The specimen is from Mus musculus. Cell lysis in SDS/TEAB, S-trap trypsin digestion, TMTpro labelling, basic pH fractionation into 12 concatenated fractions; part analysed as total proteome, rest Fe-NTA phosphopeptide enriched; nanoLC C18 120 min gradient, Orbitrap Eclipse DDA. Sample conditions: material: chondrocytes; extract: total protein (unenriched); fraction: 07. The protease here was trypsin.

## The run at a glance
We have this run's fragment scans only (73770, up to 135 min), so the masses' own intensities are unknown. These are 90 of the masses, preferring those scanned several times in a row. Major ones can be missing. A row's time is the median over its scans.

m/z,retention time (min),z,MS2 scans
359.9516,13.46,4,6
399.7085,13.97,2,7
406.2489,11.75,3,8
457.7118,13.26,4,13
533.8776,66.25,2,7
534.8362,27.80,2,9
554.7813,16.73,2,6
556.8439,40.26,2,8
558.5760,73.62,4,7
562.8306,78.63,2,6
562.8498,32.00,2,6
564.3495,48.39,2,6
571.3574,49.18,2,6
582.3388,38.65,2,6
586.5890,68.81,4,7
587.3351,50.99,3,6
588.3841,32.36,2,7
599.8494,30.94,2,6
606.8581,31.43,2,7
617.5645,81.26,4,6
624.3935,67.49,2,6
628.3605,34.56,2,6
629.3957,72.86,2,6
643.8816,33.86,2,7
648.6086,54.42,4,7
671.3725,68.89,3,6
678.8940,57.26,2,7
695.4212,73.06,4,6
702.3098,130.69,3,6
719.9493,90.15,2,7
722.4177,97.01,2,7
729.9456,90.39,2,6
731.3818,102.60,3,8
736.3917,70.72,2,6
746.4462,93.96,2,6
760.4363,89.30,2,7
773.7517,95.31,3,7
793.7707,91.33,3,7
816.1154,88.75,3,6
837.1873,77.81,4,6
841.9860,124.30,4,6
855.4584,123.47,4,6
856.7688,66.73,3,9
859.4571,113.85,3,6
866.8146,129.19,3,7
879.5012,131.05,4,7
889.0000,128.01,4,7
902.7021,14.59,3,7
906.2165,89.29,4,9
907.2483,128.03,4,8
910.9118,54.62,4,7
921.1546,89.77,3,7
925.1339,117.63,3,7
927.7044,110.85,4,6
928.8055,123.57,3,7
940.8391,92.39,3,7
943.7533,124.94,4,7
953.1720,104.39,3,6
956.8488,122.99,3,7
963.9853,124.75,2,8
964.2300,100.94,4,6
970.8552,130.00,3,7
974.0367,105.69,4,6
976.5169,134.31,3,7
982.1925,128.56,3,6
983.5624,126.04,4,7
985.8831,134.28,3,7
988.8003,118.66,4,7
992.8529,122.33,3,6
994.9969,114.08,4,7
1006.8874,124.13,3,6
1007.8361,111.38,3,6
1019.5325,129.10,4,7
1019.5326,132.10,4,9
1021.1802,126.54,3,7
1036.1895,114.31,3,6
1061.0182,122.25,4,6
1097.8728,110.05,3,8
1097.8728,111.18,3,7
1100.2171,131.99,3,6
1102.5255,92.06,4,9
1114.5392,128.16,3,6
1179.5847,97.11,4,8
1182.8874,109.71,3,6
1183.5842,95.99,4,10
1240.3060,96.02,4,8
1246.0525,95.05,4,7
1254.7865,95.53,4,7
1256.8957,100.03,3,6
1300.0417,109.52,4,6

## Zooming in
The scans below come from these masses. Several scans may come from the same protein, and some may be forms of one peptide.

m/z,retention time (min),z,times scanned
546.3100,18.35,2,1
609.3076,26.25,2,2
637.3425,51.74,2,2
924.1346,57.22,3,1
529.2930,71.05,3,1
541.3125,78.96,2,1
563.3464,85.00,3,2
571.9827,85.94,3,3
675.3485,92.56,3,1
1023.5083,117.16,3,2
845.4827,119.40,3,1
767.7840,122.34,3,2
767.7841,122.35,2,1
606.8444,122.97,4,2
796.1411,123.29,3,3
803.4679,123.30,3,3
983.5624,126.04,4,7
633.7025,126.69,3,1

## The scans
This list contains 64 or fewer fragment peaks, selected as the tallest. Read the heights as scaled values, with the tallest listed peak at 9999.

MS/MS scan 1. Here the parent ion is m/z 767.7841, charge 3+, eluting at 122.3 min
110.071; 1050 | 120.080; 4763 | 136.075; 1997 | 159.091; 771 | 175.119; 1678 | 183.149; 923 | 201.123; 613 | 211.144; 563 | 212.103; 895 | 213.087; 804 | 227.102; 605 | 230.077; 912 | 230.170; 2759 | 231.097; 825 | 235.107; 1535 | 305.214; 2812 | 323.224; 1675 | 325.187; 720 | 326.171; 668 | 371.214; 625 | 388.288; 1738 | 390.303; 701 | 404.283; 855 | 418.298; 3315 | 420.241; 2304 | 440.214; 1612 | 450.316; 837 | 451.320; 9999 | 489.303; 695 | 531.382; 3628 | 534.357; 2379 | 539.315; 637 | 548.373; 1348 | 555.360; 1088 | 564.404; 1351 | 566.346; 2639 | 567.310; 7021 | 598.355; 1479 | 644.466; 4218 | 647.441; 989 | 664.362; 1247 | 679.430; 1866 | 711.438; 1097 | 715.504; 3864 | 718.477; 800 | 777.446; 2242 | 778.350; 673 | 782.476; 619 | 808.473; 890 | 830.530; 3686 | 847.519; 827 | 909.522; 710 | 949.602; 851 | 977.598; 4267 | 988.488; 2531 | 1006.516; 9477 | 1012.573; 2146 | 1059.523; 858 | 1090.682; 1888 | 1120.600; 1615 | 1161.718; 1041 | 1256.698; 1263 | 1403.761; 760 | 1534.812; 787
Identified fragments:
y1 451.320
y2 598.355
y3 711.438
y4 782.476
y6 1012.573
b1 418.298
b2 531.382
b3 644.466
b4 715.504
b5 830.530
b6 977.598
b7 1090.682
b8 1161.718
y2-CH4SO 534.357
y3-CH4SO 647.441
y4-CH4SO 718.477
y5-CH4SO 847.519
a1 390.303
a6 949.602
imm F 120.080
cleaved tag 305.214
ID: [+304.2071]-ILLAN[+0.9840]FLAQTEALM[+15.9949]K[+304.2071]
Estimated confidence: firm

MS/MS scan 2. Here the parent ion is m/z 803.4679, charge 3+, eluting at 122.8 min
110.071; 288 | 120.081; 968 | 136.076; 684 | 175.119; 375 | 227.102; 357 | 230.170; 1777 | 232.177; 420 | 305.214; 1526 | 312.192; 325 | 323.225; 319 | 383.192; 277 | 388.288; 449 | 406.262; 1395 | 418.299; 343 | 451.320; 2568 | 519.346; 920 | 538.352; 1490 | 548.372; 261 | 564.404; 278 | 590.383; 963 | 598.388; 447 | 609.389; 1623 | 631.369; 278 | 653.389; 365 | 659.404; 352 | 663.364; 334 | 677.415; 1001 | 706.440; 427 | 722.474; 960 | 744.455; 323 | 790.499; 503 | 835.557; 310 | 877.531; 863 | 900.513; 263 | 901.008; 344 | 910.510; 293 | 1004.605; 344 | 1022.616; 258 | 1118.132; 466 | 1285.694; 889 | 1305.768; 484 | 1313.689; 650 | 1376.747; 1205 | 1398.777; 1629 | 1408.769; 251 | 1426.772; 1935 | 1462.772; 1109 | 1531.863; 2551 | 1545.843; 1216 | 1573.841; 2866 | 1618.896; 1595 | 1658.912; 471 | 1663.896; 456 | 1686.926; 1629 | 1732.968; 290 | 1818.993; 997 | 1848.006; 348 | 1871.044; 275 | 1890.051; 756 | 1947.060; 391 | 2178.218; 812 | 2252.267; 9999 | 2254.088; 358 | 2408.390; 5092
Identified fragments: no assignments
ID: no reliable match

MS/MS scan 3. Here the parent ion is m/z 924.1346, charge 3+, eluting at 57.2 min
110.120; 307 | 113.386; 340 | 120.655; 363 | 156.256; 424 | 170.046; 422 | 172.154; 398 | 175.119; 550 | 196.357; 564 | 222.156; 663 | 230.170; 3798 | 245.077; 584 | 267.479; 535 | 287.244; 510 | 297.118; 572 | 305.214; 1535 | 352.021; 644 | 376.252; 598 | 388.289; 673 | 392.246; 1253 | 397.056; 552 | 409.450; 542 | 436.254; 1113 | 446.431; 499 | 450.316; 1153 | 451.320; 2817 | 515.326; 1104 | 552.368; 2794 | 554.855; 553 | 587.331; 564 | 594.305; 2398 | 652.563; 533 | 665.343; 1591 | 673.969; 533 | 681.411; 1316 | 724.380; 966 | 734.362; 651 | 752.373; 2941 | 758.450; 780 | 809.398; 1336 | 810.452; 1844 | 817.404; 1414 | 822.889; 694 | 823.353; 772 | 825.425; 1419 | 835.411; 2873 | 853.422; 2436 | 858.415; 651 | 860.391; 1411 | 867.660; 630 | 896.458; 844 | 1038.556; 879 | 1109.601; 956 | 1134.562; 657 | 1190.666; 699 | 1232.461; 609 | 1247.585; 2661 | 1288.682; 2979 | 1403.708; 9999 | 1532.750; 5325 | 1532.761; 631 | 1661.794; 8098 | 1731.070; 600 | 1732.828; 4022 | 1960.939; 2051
Identified fragments:
y1 451.320
y2 552.368
y3 681.411
y4 810.452
y6 1038.556
y7 1109.601
b1 376.252
b4 758.450
b8^2 587.331
b9 1288.682
b10 1403.708
b11 1532.750
b12 1661.794
b13 1732.828
b15 1960.939
b2-NH3 515.326
b12-NH3^2 822.889
int DE 245.077
cleaved tag 305.214
ID: [+304.2071]-ARPETVTNDDEEALDEETK[+304.2071]
Estimated confidence: firm

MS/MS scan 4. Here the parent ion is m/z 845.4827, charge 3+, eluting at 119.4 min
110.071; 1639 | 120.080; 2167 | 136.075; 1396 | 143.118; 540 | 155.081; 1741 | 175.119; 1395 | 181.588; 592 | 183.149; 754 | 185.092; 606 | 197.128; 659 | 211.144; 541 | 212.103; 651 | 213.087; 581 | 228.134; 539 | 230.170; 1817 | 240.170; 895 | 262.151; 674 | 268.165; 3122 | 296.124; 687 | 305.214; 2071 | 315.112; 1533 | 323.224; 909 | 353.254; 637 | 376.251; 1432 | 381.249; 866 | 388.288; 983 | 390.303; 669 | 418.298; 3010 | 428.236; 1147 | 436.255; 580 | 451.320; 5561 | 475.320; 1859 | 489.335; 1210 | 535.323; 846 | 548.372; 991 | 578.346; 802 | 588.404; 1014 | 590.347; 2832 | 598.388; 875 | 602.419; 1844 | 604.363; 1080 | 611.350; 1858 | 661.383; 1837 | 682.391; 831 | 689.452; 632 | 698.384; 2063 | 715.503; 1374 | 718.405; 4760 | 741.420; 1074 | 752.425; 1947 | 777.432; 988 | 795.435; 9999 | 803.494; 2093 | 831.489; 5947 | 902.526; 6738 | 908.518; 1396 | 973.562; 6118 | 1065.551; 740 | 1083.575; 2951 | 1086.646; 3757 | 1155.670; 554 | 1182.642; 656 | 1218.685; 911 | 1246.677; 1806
Identified fragments:
y1 451.320
y2 611.350
y3 698.384
y4 795.435
y5 908.518
b1 418.298
b2 475.320
b3 590.347
b4 661.383
b5 718.405
b6 831.489
b7 902.526
b8 973.562
b9 1086.646
b10 1246.677
y4-H2O 777.432
a1 390.303
a6 803.494
a10 1218.685
int PG 155.081
int LP-CO 183.149
int PS 185.092
int LP 211.144
int PGL 268.165
int C[+57.0215]PG 315.112
int PGLL 381.249
cleaved tag 305.214
ID: [+304.2071]-LGN[+0.9840]AGIAALC[+57.0215]PGLLLPSC[+57.0215]K[+304.2071]
Estimated confidence: firm

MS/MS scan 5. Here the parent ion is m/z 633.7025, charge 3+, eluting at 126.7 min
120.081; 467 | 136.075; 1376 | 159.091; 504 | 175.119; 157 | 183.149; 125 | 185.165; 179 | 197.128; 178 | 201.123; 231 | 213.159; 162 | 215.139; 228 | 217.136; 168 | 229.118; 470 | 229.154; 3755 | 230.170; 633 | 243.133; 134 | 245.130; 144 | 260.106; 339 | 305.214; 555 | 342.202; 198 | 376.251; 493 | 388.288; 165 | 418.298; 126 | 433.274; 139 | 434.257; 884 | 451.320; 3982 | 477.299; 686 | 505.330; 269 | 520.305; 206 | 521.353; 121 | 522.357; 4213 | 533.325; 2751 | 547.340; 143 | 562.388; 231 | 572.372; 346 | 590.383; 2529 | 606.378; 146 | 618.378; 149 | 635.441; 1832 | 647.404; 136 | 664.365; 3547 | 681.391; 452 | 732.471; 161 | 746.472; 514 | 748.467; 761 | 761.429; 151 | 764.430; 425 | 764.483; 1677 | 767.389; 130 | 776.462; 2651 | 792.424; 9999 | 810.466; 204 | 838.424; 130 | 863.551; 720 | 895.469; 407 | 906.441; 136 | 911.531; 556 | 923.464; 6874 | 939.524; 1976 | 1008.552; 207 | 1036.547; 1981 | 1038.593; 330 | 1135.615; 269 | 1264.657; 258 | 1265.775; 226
Identified fragments:
y1 451.320
y2 522.357
y3 635.441
y4 764.483
y5 863.551
b1 434.257
b2 533.325
b3 664.365
b4 792.424
b5 923.464
b6 1036.547
b7 1135.615
b8 1264.657
y4-H2O 746.472
b5-NH3 906.441
a2 505.330
a4 764.430
a5 895.469
a6 1008.552
int LV-CO 185.165
int VE-CO 201.123
int LV 213.159
int EL-CO 215.139
int ML-CO 217.136
int VE 229.118
int EL 243.133
int ML 245.130
int MQ 260.106
int LVE 342.202
cleaved tag 305.214
ID: [+304.2071]-EVMQMLVELAK[+304.2071]
Estimated confidence: firm

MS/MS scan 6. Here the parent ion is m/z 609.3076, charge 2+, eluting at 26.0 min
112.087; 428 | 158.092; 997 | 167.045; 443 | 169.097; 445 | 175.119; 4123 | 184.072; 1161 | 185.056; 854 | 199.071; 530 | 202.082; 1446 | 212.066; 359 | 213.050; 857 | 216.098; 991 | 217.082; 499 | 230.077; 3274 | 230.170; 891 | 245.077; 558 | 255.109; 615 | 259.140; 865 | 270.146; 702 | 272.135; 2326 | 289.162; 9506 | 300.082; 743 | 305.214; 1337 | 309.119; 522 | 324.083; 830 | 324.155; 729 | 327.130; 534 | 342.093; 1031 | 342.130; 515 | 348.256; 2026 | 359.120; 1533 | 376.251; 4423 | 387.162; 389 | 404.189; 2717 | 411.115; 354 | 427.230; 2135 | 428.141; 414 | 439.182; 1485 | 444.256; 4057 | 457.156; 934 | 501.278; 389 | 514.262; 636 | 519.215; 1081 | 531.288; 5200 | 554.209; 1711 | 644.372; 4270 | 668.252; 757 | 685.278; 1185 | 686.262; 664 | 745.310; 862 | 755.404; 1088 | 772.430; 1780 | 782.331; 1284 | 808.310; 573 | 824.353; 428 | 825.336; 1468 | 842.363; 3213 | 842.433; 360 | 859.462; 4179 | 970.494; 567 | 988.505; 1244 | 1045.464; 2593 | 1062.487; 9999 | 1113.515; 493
Identified fragments:
y1 175.119
y2 289.162
y3 404.189
y4 519.215
y6 745.310
y7 842.363
b1 376.251
y1-NH3 158.092
y2-NH3 272.135
y3-NH3 387.162
y7-H2O 824.353
y7-NH3 825.336
a1 348.256
int PPE 324.155
int PED 342.130
int PPED 439.182
int PEDD 457.156
int PPEDD 554.209
int PPEDDN 668.252
imm R-NH3 112.087
cleaved tag 305.214
ID: [+304.2071]-APPEDDNR
Estimated confidence: firm

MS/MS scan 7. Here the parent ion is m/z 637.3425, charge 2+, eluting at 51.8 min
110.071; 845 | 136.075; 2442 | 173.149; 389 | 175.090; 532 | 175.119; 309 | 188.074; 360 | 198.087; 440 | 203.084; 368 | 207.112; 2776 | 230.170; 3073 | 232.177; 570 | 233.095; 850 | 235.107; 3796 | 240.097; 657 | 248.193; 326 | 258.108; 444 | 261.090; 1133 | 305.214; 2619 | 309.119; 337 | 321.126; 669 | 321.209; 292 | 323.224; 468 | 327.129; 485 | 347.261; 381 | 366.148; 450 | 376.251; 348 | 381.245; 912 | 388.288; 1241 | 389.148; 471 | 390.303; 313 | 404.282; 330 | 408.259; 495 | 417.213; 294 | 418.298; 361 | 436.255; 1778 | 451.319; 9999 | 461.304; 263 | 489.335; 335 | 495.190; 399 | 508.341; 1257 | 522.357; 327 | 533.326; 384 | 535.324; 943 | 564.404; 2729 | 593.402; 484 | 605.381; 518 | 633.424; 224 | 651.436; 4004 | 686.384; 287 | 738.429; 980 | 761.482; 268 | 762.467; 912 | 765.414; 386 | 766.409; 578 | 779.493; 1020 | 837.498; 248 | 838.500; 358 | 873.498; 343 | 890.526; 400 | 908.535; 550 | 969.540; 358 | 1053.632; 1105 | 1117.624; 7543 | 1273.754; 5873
Identified fragments:
y1 451.319
y2 564.404
y3 651.436
y4 779.493
y5 908.535
b2 235.107
b3 366.148
b4 495.190
y3-H2O 633.424
y4-H2O 761.482
y4-NH3 762.467
y4-H2O^2 381.245
y5-H2O 890.526
a2 207.112
int AM-CO 175.090
int AM 203.084
int ME-CO 233.095
int EQ-H2O 240.097
int EQ 258.108
int ME 261.090
int MEQ 389.148
imm Y 136.075
cleaved tag 305.214
ID: YAMEQSIK[+304.2071]
Estimated confidence: firm

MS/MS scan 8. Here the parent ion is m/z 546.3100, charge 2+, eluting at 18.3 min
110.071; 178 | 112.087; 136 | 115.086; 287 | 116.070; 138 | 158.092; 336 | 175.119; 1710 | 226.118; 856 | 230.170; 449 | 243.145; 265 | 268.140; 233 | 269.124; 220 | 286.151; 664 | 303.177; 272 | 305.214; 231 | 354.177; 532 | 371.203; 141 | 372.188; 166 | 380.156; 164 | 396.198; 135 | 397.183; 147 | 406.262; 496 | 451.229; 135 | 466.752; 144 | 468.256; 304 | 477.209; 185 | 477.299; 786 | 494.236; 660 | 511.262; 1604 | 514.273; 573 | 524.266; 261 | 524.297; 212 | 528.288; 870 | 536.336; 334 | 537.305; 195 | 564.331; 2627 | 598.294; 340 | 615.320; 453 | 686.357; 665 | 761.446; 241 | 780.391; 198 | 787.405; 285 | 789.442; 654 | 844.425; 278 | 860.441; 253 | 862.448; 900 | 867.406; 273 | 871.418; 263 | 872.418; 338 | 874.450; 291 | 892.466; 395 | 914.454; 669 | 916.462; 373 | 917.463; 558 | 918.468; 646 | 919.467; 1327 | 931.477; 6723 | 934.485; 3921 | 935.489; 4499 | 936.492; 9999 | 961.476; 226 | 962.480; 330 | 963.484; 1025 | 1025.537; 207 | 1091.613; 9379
Identified fragments:
y1 175.119
y2 303.177
y4 528.288
y5 615.320
y6 686.357
b1 406.262
b2 477.299
b3 564.331
b5 789.442
y1-NH3 158.092
y2-NH3 286.151
y4-NH3 511.262
y5-NH3 598.294
a3 536.336
a5 761.446
precursor-H2O^2 537.305
precursor 1091.613
imm R-NH3 112.087
cleaved tag 305.214
ID: [+304.2071]-TASPQQR
Estimated confidence: firm

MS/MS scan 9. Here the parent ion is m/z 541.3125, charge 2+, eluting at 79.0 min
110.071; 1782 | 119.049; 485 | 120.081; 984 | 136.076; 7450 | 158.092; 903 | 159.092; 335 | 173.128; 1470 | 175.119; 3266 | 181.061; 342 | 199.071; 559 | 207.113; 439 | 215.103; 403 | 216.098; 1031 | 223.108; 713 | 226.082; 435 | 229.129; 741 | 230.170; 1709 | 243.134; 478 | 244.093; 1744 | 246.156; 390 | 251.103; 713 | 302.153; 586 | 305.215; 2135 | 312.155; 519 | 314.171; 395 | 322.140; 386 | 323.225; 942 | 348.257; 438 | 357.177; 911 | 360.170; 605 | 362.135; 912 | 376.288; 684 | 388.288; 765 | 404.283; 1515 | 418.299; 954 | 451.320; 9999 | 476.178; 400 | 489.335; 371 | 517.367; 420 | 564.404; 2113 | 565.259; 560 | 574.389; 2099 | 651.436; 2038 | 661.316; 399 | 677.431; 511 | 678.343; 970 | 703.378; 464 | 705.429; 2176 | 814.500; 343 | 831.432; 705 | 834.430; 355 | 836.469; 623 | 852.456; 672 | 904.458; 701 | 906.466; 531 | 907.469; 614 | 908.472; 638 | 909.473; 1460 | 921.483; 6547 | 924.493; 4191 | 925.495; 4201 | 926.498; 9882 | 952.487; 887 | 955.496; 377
Identified fragments:
y1 175.119
y2 246.156
y5 565.259
y6 678.343
b1 404.283
b2 517.367
b3 574.389
b4 705.429
b5 836.469
y1-NH3 158.092
y2-NH3 229.129
y3-NH3 360.170
y6-NH3 661.316
a1 376.288
a4 677.431
cleaved tag 305.215
ID: [+304.2071]-VLGMMAR
Estimated confidence: firm

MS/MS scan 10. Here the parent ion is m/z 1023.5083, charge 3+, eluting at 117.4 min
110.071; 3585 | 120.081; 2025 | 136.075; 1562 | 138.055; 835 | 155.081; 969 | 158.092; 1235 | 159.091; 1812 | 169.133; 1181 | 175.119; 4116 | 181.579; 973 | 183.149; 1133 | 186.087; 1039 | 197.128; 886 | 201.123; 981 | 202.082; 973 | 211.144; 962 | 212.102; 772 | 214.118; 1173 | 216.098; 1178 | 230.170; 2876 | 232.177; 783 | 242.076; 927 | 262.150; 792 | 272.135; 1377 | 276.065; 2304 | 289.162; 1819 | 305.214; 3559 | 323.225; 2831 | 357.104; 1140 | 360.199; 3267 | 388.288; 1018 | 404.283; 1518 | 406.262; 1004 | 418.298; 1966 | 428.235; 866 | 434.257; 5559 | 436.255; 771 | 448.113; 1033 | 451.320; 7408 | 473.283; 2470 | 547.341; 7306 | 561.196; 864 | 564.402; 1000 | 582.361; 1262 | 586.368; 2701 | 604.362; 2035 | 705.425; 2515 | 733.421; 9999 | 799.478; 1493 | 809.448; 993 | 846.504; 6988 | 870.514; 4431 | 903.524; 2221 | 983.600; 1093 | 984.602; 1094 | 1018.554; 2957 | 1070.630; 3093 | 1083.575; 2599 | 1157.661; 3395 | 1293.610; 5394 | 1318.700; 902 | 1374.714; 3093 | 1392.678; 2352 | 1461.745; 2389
Identified fragments:
y1 175.119
y2 289.162
y3 360.199
y4 473.283
y5 586.368
y7 799.478
y8 870.514
y9 983.600
y10 1070.630
y11 1157.661
y13 1374.714
y14 1461.745
b1 434.257
b2 547.341
b3 733.421
b4 846.504
b5 903.524
b6 1018.554
b8 1293.610
b9 1392.678
y1-NH3 158.092
y2-NH3 272.135
a1 406.262
a3 705.425
int AN 186.087
int VT 201.123
int NS 202.082
int NV 214.118
int TN 216.098
int DC[+57.0215] 276.065
int GDC[+57.0215]D 448.113
imm W 159.091
cleaved tag 305.214
y9 isotope 984.602
ID: [+304.2071]-ELWLGDC[+57.0215]DVTNSGC[+57.0215]SSLANVLLANR
Estimated confidence: firm

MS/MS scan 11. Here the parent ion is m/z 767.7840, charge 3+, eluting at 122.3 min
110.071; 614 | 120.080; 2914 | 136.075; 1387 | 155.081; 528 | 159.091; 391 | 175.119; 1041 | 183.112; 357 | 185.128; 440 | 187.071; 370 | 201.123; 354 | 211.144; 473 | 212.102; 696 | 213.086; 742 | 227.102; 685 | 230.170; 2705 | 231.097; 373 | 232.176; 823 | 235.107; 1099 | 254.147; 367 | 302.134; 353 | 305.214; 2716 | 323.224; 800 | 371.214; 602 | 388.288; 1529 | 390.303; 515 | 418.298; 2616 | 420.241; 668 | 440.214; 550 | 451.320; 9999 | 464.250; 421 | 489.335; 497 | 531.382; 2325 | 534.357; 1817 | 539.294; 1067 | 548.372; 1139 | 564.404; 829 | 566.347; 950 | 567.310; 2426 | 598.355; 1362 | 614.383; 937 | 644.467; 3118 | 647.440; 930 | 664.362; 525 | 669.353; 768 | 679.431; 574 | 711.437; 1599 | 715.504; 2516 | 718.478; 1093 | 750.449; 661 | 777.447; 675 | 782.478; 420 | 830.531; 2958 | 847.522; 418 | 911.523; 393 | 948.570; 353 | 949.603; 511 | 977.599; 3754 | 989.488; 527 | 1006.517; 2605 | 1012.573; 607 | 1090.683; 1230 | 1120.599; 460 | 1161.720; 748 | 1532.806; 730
Same precursor as scan 1 and at about the same time. Recurring here: scan 1's b6, b7, b8, y1, y2, y3, y4 and y6.
Identified fragments:
y1 451.320
y2 598.355
y3 711.437
y4 782.478
y5 911.523
y6 1012.573
b1 418.298
b2 531.382
b3 644.467
b4 715.504
b5 830.531
b6 977.599
b7 1090.683
b8 1161.720
y2-CH4SO 534.357
y3-CH4SO 647.440
y4-CH4SO 718.478
y5-CH4SO 847.522
y6-CH4SO 948.570
a1 390.303
a6 949.603
int LA 185.128
int AN[+0.9840] 187.071
int TE-H2O 213.086
int TE 231.097
int TEA 302.134
imm F 120.080
cleaved tag 305.214
ID: [+304.2071]-ILLAN[+0.9840]FLAQTEALM[+15.9949]K[+304.2071]
Estimated confidence: firm

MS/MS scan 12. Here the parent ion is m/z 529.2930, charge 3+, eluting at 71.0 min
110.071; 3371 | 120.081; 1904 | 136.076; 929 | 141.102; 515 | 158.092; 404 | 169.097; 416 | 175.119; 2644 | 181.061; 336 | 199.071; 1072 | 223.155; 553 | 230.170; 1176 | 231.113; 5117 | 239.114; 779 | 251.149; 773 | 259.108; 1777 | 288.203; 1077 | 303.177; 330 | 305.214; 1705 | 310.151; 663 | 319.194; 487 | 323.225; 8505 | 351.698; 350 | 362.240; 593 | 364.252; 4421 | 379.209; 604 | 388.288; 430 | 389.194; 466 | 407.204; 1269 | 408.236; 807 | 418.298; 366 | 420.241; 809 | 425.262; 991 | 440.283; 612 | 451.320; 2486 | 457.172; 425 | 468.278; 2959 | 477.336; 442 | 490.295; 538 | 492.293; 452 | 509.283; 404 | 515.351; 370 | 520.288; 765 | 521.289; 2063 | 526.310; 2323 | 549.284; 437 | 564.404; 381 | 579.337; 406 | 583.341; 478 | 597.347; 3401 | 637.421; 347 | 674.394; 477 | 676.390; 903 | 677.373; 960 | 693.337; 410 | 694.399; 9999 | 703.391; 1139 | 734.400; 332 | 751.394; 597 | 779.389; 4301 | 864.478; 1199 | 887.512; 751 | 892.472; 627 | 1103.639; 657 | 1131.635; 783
Identified fragments:
y1 175.119
y2 288.203
y3 425.262
y4 526.310
y5 597.347
y6 694.399
b4 779.389
b5 892.472
y1-NH3 158.092
y3-NH3 408.236
y4-NH3 509.283
y5-H2O 579.337
y6-H2O 676.390
y6-NH3 677.373
a4 751.394
a5 864.478
int ATH 310.151
int PATH 407.204
int PATHI 520.288
imm H 110.071
imm F 120.081
cleaved tag 305.214
ID: [+304.2071]-Q[-17.0265]FESLPATHIR
Estimated confidence: fair

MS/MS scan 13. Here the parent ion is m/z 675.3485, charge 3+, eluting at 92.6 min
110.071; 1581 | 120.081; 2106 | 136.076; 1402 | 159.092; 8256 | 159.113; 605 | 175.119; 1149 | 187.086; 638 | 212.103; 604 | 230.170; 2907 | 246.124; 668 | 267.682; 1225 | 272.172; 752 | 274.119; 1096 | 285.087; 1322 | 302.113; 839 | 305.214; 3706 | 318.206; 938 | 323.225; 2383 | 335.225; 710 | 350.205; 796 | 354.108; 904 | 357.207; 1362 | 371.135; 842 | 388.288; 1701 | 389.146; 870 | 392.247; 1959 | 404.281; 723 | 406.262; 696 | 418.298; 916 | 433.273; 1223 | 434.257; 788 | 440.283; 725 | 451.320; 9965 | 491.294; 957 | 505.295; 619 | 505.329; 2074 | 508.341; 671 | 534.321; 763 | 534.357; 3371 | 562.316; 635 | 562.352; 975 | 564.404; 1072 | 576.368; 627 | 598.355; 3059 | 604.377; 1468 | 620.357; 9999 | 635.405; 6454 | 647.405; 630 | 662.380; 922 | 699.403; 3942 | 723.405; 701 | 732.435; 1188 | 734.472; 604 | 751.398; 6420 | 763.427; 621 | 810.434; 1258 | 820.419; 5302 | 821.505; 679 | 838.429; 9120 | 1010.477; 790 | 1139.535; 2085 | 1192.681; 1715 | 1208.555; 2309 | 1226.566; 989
Identified fragments:
y1 451.320
y2 598.355
y3 699.403
y3^2 350.205
b1 392.247
b2 505.329
b3 620.357
b4 751.398
b5 838.429
b7 1139.535
b8 1226.566
y2-CH4SO 534.357
y3-CH4SO 635.405
y3-CH4SO^2 318.206
y4-CH4SO 734.472
y5-CH4SO 821.505
b5-H2O 820.419
b8-H2O 1208.555
a4 723.405
a5 810.434
int SW-CO 246.124
int SW 274.119
int WD 302.113
int SWD-H2O 371.135
int SWD 389.146
imm W 159.092
cleaved tag 305.214
ID: [+304.2071]-SIDMSWDSVTM[+15.9949]K[+304.2071]
Estimated confidence: firm

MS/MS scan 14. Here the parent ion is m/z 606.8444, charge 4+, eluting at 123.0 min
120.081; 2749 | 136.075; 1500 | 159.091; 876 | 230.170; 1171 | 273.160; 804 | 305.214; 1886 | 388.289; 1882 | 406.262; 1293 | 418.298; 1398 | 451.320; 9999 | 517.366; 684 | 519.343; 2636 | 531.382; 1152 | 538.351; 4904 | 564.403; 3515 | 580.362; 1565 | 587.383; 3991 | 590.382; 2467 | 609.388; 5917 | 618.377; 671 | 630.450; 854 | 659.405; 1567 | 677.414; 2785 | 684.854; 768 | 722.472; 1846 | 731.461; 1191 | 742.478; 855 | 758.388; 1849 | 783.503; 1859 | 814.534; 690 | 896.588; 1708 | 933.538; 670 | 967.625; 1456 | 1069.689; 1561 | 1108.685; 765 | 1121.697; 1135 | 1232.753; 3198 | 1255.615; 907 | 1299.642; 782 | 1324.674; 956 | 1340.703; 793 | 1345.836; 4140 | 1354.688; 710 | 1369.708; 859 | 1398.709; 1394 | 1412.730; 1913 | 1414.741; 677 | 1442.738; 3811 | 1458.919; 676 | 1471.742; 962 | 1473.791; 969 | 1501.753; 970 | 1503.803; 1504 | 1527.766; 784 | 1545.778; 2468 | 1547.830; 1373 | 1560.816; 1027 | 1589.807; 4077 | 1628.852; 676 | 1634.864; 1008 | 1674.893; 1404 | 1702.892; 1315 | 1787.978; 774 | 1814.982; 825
Identified fragments:
y1 451.320
y2 538.351
y3 609.388
y4 722.472
y11 1547.830
y12 1634.864
b1 406.262
b2 519.343
b3 590.382
b4 677.414
b11 1442.738
b12 1589.807
b13 1702.892
b4-H2O 659.405
a11 1414.741
a13 1674.893
imm F 120.081
cleaved tag 305.214
ID: [+304.2071]-TLASLSPETSLFIIASK[+304.2071] with a calcium ion in place of two protons (+37.947 Da) (unlocalised)
Estimated confidence: good

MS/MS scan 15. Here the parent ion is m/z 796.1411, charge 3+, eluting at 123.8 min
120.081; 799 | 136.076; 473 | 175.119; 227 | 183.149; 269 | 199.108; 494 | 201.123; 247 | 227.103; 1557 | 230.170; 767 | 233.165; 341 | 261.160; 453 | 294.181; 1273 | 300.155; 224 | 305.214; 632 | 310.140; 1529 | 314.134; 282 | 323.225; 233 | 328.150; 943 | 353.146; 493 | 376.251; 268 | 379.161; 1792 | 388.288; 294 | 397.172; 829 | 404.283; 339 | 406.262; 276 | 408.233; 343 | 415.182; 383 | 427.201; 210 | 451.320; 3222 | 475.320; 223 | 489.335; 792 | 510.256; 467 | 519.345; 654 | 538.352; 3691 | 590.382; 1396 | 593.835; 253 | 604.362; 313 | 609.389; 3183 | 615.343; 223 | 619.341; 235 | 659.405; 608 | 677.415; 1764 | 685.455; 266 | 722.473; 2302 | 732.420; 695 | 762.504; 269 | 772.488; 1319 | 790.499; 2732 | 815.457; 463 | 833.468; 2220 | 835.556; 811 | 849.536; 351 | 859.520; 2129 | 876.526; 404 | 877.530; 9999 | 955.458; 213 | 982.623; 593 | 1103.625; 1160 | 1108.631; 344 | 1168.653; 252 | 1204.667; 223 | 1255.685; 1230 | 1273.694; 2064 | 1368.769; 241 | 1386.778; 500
Against scan 14, the neutral mass is about 37.95 Da lighter. Shared peaks include scan 14's b1, b2, b3, b4, y1, y2, y3 and y4.
Identified fragments:
y1 451.320
y2 538.352
y3 609.389
y4 722.473
y5 835.556
y6 982.623
b1 406.262
b2 519.345
b3 590.382
b4 677.415
b5 790.499
b6 877.530
b8 1103.625
b9 1204.667
b4-H2O 659.405
b5-H2O 772.488
b6-H2O 859.520
b10-H2O 1273.694
b11-H2O 1386.778
a5 762.504
a6 849.536
int PE-CO 199.108
int SL 201.123
int PE 227.103
int LF-CO 233.165
int LF 261.160
int PET-H2O 310.140
int SPE 314.134
int PET 328.150
int SPET 415.182
imm F 120.081
cleaved tag 305.214
ID: [+304.2071]-TLASLSPETSLFIIASK[+304.2071]
Estimated confidence: firm

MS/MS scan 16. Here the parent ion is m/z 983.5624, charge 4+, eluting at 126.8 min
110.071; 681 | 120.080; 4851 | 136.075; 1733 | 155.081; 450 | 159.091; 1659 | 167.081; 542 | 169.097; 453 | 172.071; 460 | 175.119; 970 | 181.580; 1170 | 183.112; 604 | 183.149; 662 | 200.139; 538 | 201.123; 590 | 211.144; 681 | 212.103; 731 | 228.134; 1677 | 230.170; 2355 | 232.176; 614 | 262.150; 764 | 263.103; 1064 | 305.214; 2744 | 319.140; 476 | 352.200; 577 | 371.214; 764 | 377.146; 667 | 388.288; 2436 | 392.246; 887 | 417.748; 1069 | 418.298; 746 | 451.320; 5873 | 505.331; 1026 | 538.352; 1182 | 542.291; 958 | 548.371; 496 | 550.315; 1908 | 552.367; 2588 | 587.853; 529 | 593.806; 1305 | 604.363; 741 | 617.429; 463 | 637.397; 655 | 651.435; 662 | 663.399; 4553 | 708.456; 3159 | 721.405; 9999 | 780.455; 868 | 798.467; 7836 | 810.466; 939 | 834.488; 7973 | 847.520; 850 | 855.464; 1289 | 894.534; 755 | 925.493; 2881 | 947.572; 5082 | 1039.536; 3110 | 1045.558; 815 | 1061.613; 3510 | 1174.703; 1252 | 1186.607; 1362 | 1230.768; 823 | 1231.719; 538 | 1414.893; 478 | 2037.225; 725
Identified fragments:
y1 451.320
y2 538.352
y4 798.467
y5 1230.768
y7 1414.893
b1 392.246
b2 505.331
b4 721.405
b5 834.488
b6 947.572
b7 1061.613
b8 1174.703
b9 1231.719
y4-H2O 780.455
y13-CH4SO 2037.225
int GP 155.081
int VT-H2O 183.112
int PL-CO 183.149
int IN-CO 200.139
int VT 201.123
int PL 211.144
int IN 228.134
int ALK[+304.2071] 617.429
imm Y 136.075
cleaved tag 305.214
ID: [+304.2071]-SITDIINIGIGGSDLGPLM[+15.9949]VTEALK[+304.2071]PYSK[+304.2071]
Estimated confidence: good

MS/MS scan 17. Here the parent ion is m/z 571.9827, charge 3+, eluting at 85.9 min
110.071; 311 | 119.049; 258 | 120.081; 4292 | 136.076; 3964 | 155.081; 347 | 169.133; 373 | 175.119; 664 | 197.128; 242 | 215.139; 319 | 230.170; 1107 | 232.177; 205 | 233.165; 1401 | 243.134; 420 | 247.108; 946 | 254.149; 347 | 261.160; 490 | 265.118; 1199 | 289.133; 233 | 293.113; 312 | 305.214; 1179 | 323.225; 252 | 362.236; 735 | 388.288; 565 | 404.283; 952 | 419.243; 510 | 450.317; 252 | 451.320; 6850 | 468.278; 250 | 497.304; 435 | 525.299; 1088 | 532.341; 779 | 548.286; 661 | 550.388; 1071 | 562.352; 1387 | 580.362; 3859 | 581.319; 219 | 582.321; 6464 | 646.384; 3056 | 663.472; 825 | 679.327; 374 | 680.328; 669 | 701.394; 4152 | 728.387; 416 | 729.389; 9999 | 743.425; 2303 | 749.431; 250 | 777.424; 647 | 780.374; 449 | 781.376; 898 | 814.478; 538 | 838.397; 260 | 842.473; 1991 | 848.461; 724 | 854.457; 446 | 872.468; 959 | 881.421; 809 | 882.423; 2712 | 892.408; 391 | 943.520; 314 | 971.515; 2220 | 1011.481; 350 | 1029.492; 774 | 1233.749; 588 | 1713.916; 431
Identified fragments:
y1 451.320
y2 580.362
y3 743.425
y4 872.468
b1 362.236
b2 525.299
b3 582.321
b4 729.389
b5 842.473
b6 971.515
y2-H2O 562.352
y4-H2O 854.457
a2 497.304
a4 701.394
a5 814.478
a6 943.520
int IE-CO 215.139
int FI-CO 233.165
int IE 243.134
int FI 261.160
int EY-CO 265.118
int EY 293.113
imm F 120.081
imm Y 136.076
cleaved tag 305.214
ID: [+304.2071]-GYGFIEYEK[+304.2071]
Estimated confidence: firm

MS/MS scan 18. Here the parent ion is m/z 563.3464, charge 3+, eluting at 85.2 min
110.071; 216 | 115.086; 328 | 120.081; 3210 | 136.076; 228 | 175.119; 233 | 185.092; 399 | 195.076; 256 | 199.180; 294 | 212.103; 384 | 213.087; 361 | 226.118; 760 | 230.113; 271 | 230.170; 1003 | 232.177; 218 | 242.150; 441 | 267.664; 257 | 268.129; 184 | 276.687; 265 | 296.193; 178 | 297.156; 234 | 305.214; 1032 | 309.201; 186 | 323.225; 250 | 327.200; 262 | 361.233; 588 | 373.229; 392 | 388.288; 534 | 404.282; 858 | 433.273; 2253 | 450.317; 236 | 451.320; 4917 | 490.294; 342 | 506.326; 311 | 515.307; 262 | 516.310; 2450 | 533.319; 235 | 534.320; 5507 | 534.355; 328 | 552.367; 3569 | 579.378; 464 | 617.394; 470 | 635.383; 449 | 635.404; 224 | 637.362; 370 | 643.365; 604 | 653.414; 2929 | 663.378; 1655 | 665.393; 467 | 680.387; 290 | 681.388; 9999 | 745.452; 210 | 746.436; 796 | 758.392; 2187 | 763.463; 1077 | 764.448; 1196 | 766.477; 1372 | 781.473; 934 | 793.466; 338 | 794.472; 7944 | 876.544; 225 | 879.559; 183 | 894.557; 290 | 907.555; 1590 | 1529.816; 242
Identified fragments:
y1 451.320
y2 552.367
y2^2 276.687
y3 653.414
y4 781.473
y5 894.557
b1 433.273
b2 534.320
b3 681.388
b4 794.472
b5 907.555
y2-H2O 534.355
y3-H2O 635.404
y4-H2O 763.463
y4-NH3 764.448
y5-H2O 876.544
b2-H2O 516.310
b3-H2O 663.378
a2 506.326
a4 766.477
a5 879.559
int QT-H2O 212.103
int QT 230.113
int LQ 242.150
imm F 120.081
cleaved tag 305.214
ID: [+304.2071]-QTFLLQTTK[+304.2071]
Estimated confidence: firm

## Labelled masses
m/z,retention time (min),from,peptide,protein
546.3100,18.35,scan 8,[+304.2071]-TASPQQR,Cnot1
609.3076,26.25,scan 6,[+304.2071]-APPEDDNR,Cnot1
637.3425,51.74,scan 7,YAMEQSIK[+304.2071],Puf60
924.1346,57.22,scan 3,[+304.2071]-ARPETVTNDDEEALDEETK[+304.2071],Rbm25
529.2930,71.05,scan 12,[+304.2071]-Q[-17.0265]FESLPATHIR (uncertain),"Mta2, if the peptide is right"
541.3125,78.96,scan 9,[+304.2071]-VLGMMAR,Cnot1
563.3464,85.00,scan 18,[+304.2071]-QTFLLQTTK[+304.2071],Mta2
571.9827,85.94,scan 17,[+304.2071]-GYGFIEYEK[+304.2071],Puf60
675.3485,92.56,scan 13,[+304.2071]-SIDMSWDSVTM[+15.9949]K[+304.2071],Puf60
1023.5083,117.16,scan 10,[+304.2071]-ELWLGDC[+57.0215]DVTNSGC[+57.0215]SSLANVLLANR,Rnh1
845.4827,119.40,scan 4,[+304.2071]-LGN[+0.9840]AGIAALC[+57.0215]PGLLLPSC[+57.0215]K[+304.2071],Rnh1
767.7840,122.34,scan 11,[+304.2071]-ILLAN[+0.9840]FLAQTEALM[+15.9949]K[+304.2071],Gpi
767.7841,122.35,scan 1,[+304.2071]-ILLAN[+0.9840]FLAQTEALM[+15.9949]K[+304.2071],Gpi
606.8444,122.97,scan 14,[+304.2071]-TLASLSPETSLFIIASK[+304.2071] + a calcium ion in place of two protons (+37.947 Da) (site open),Gpi
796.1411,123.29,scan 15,[+304.2071]-TLASLSPETSLFIIASK[+304.2071],Gpi
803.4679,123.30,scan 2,unknown,-
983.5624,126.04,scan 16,[+304.2071]-SITDIINIGIGGSDLGPLM[+15.9949]VTEALK[+304.2071]PYSK[+304.2071],Gpi
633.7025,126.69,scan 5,[+304.2071]-EVMQMLVELAK[+304.2071],Gpi

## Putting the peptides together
- Scans 1, 5, 11, 14, 15 and 16: 4 peptides of Glucose-6-phosphate isomerase (Gpi, P06745). These scans cover residues 63-73, 148-176, 195-211 and 424-438 of its 558 residues.
- Scans 4 and 10: 2 peptides of Ribonuclease inhibitor (Rnh1, Q91VI7). These scans cover residues 234-252 and 369-393 of its 456 residues.
- Scans 6, 8 and 9: 3 peptides of CCR4-NOT transcription complex subunit 1 (Cnot1, Q6ZQ08). These scans cover residues 293-299, 436-443 and 1478-1484 of its 2375 residues.
- Scans 7, 13 and 17: 3 peptides of Poly(U)-binding-splicing factor PUF60 (Puf60, Q3UEB3). These scans cover residues 78-85, 162-173 and 273-281 of its 564 residues.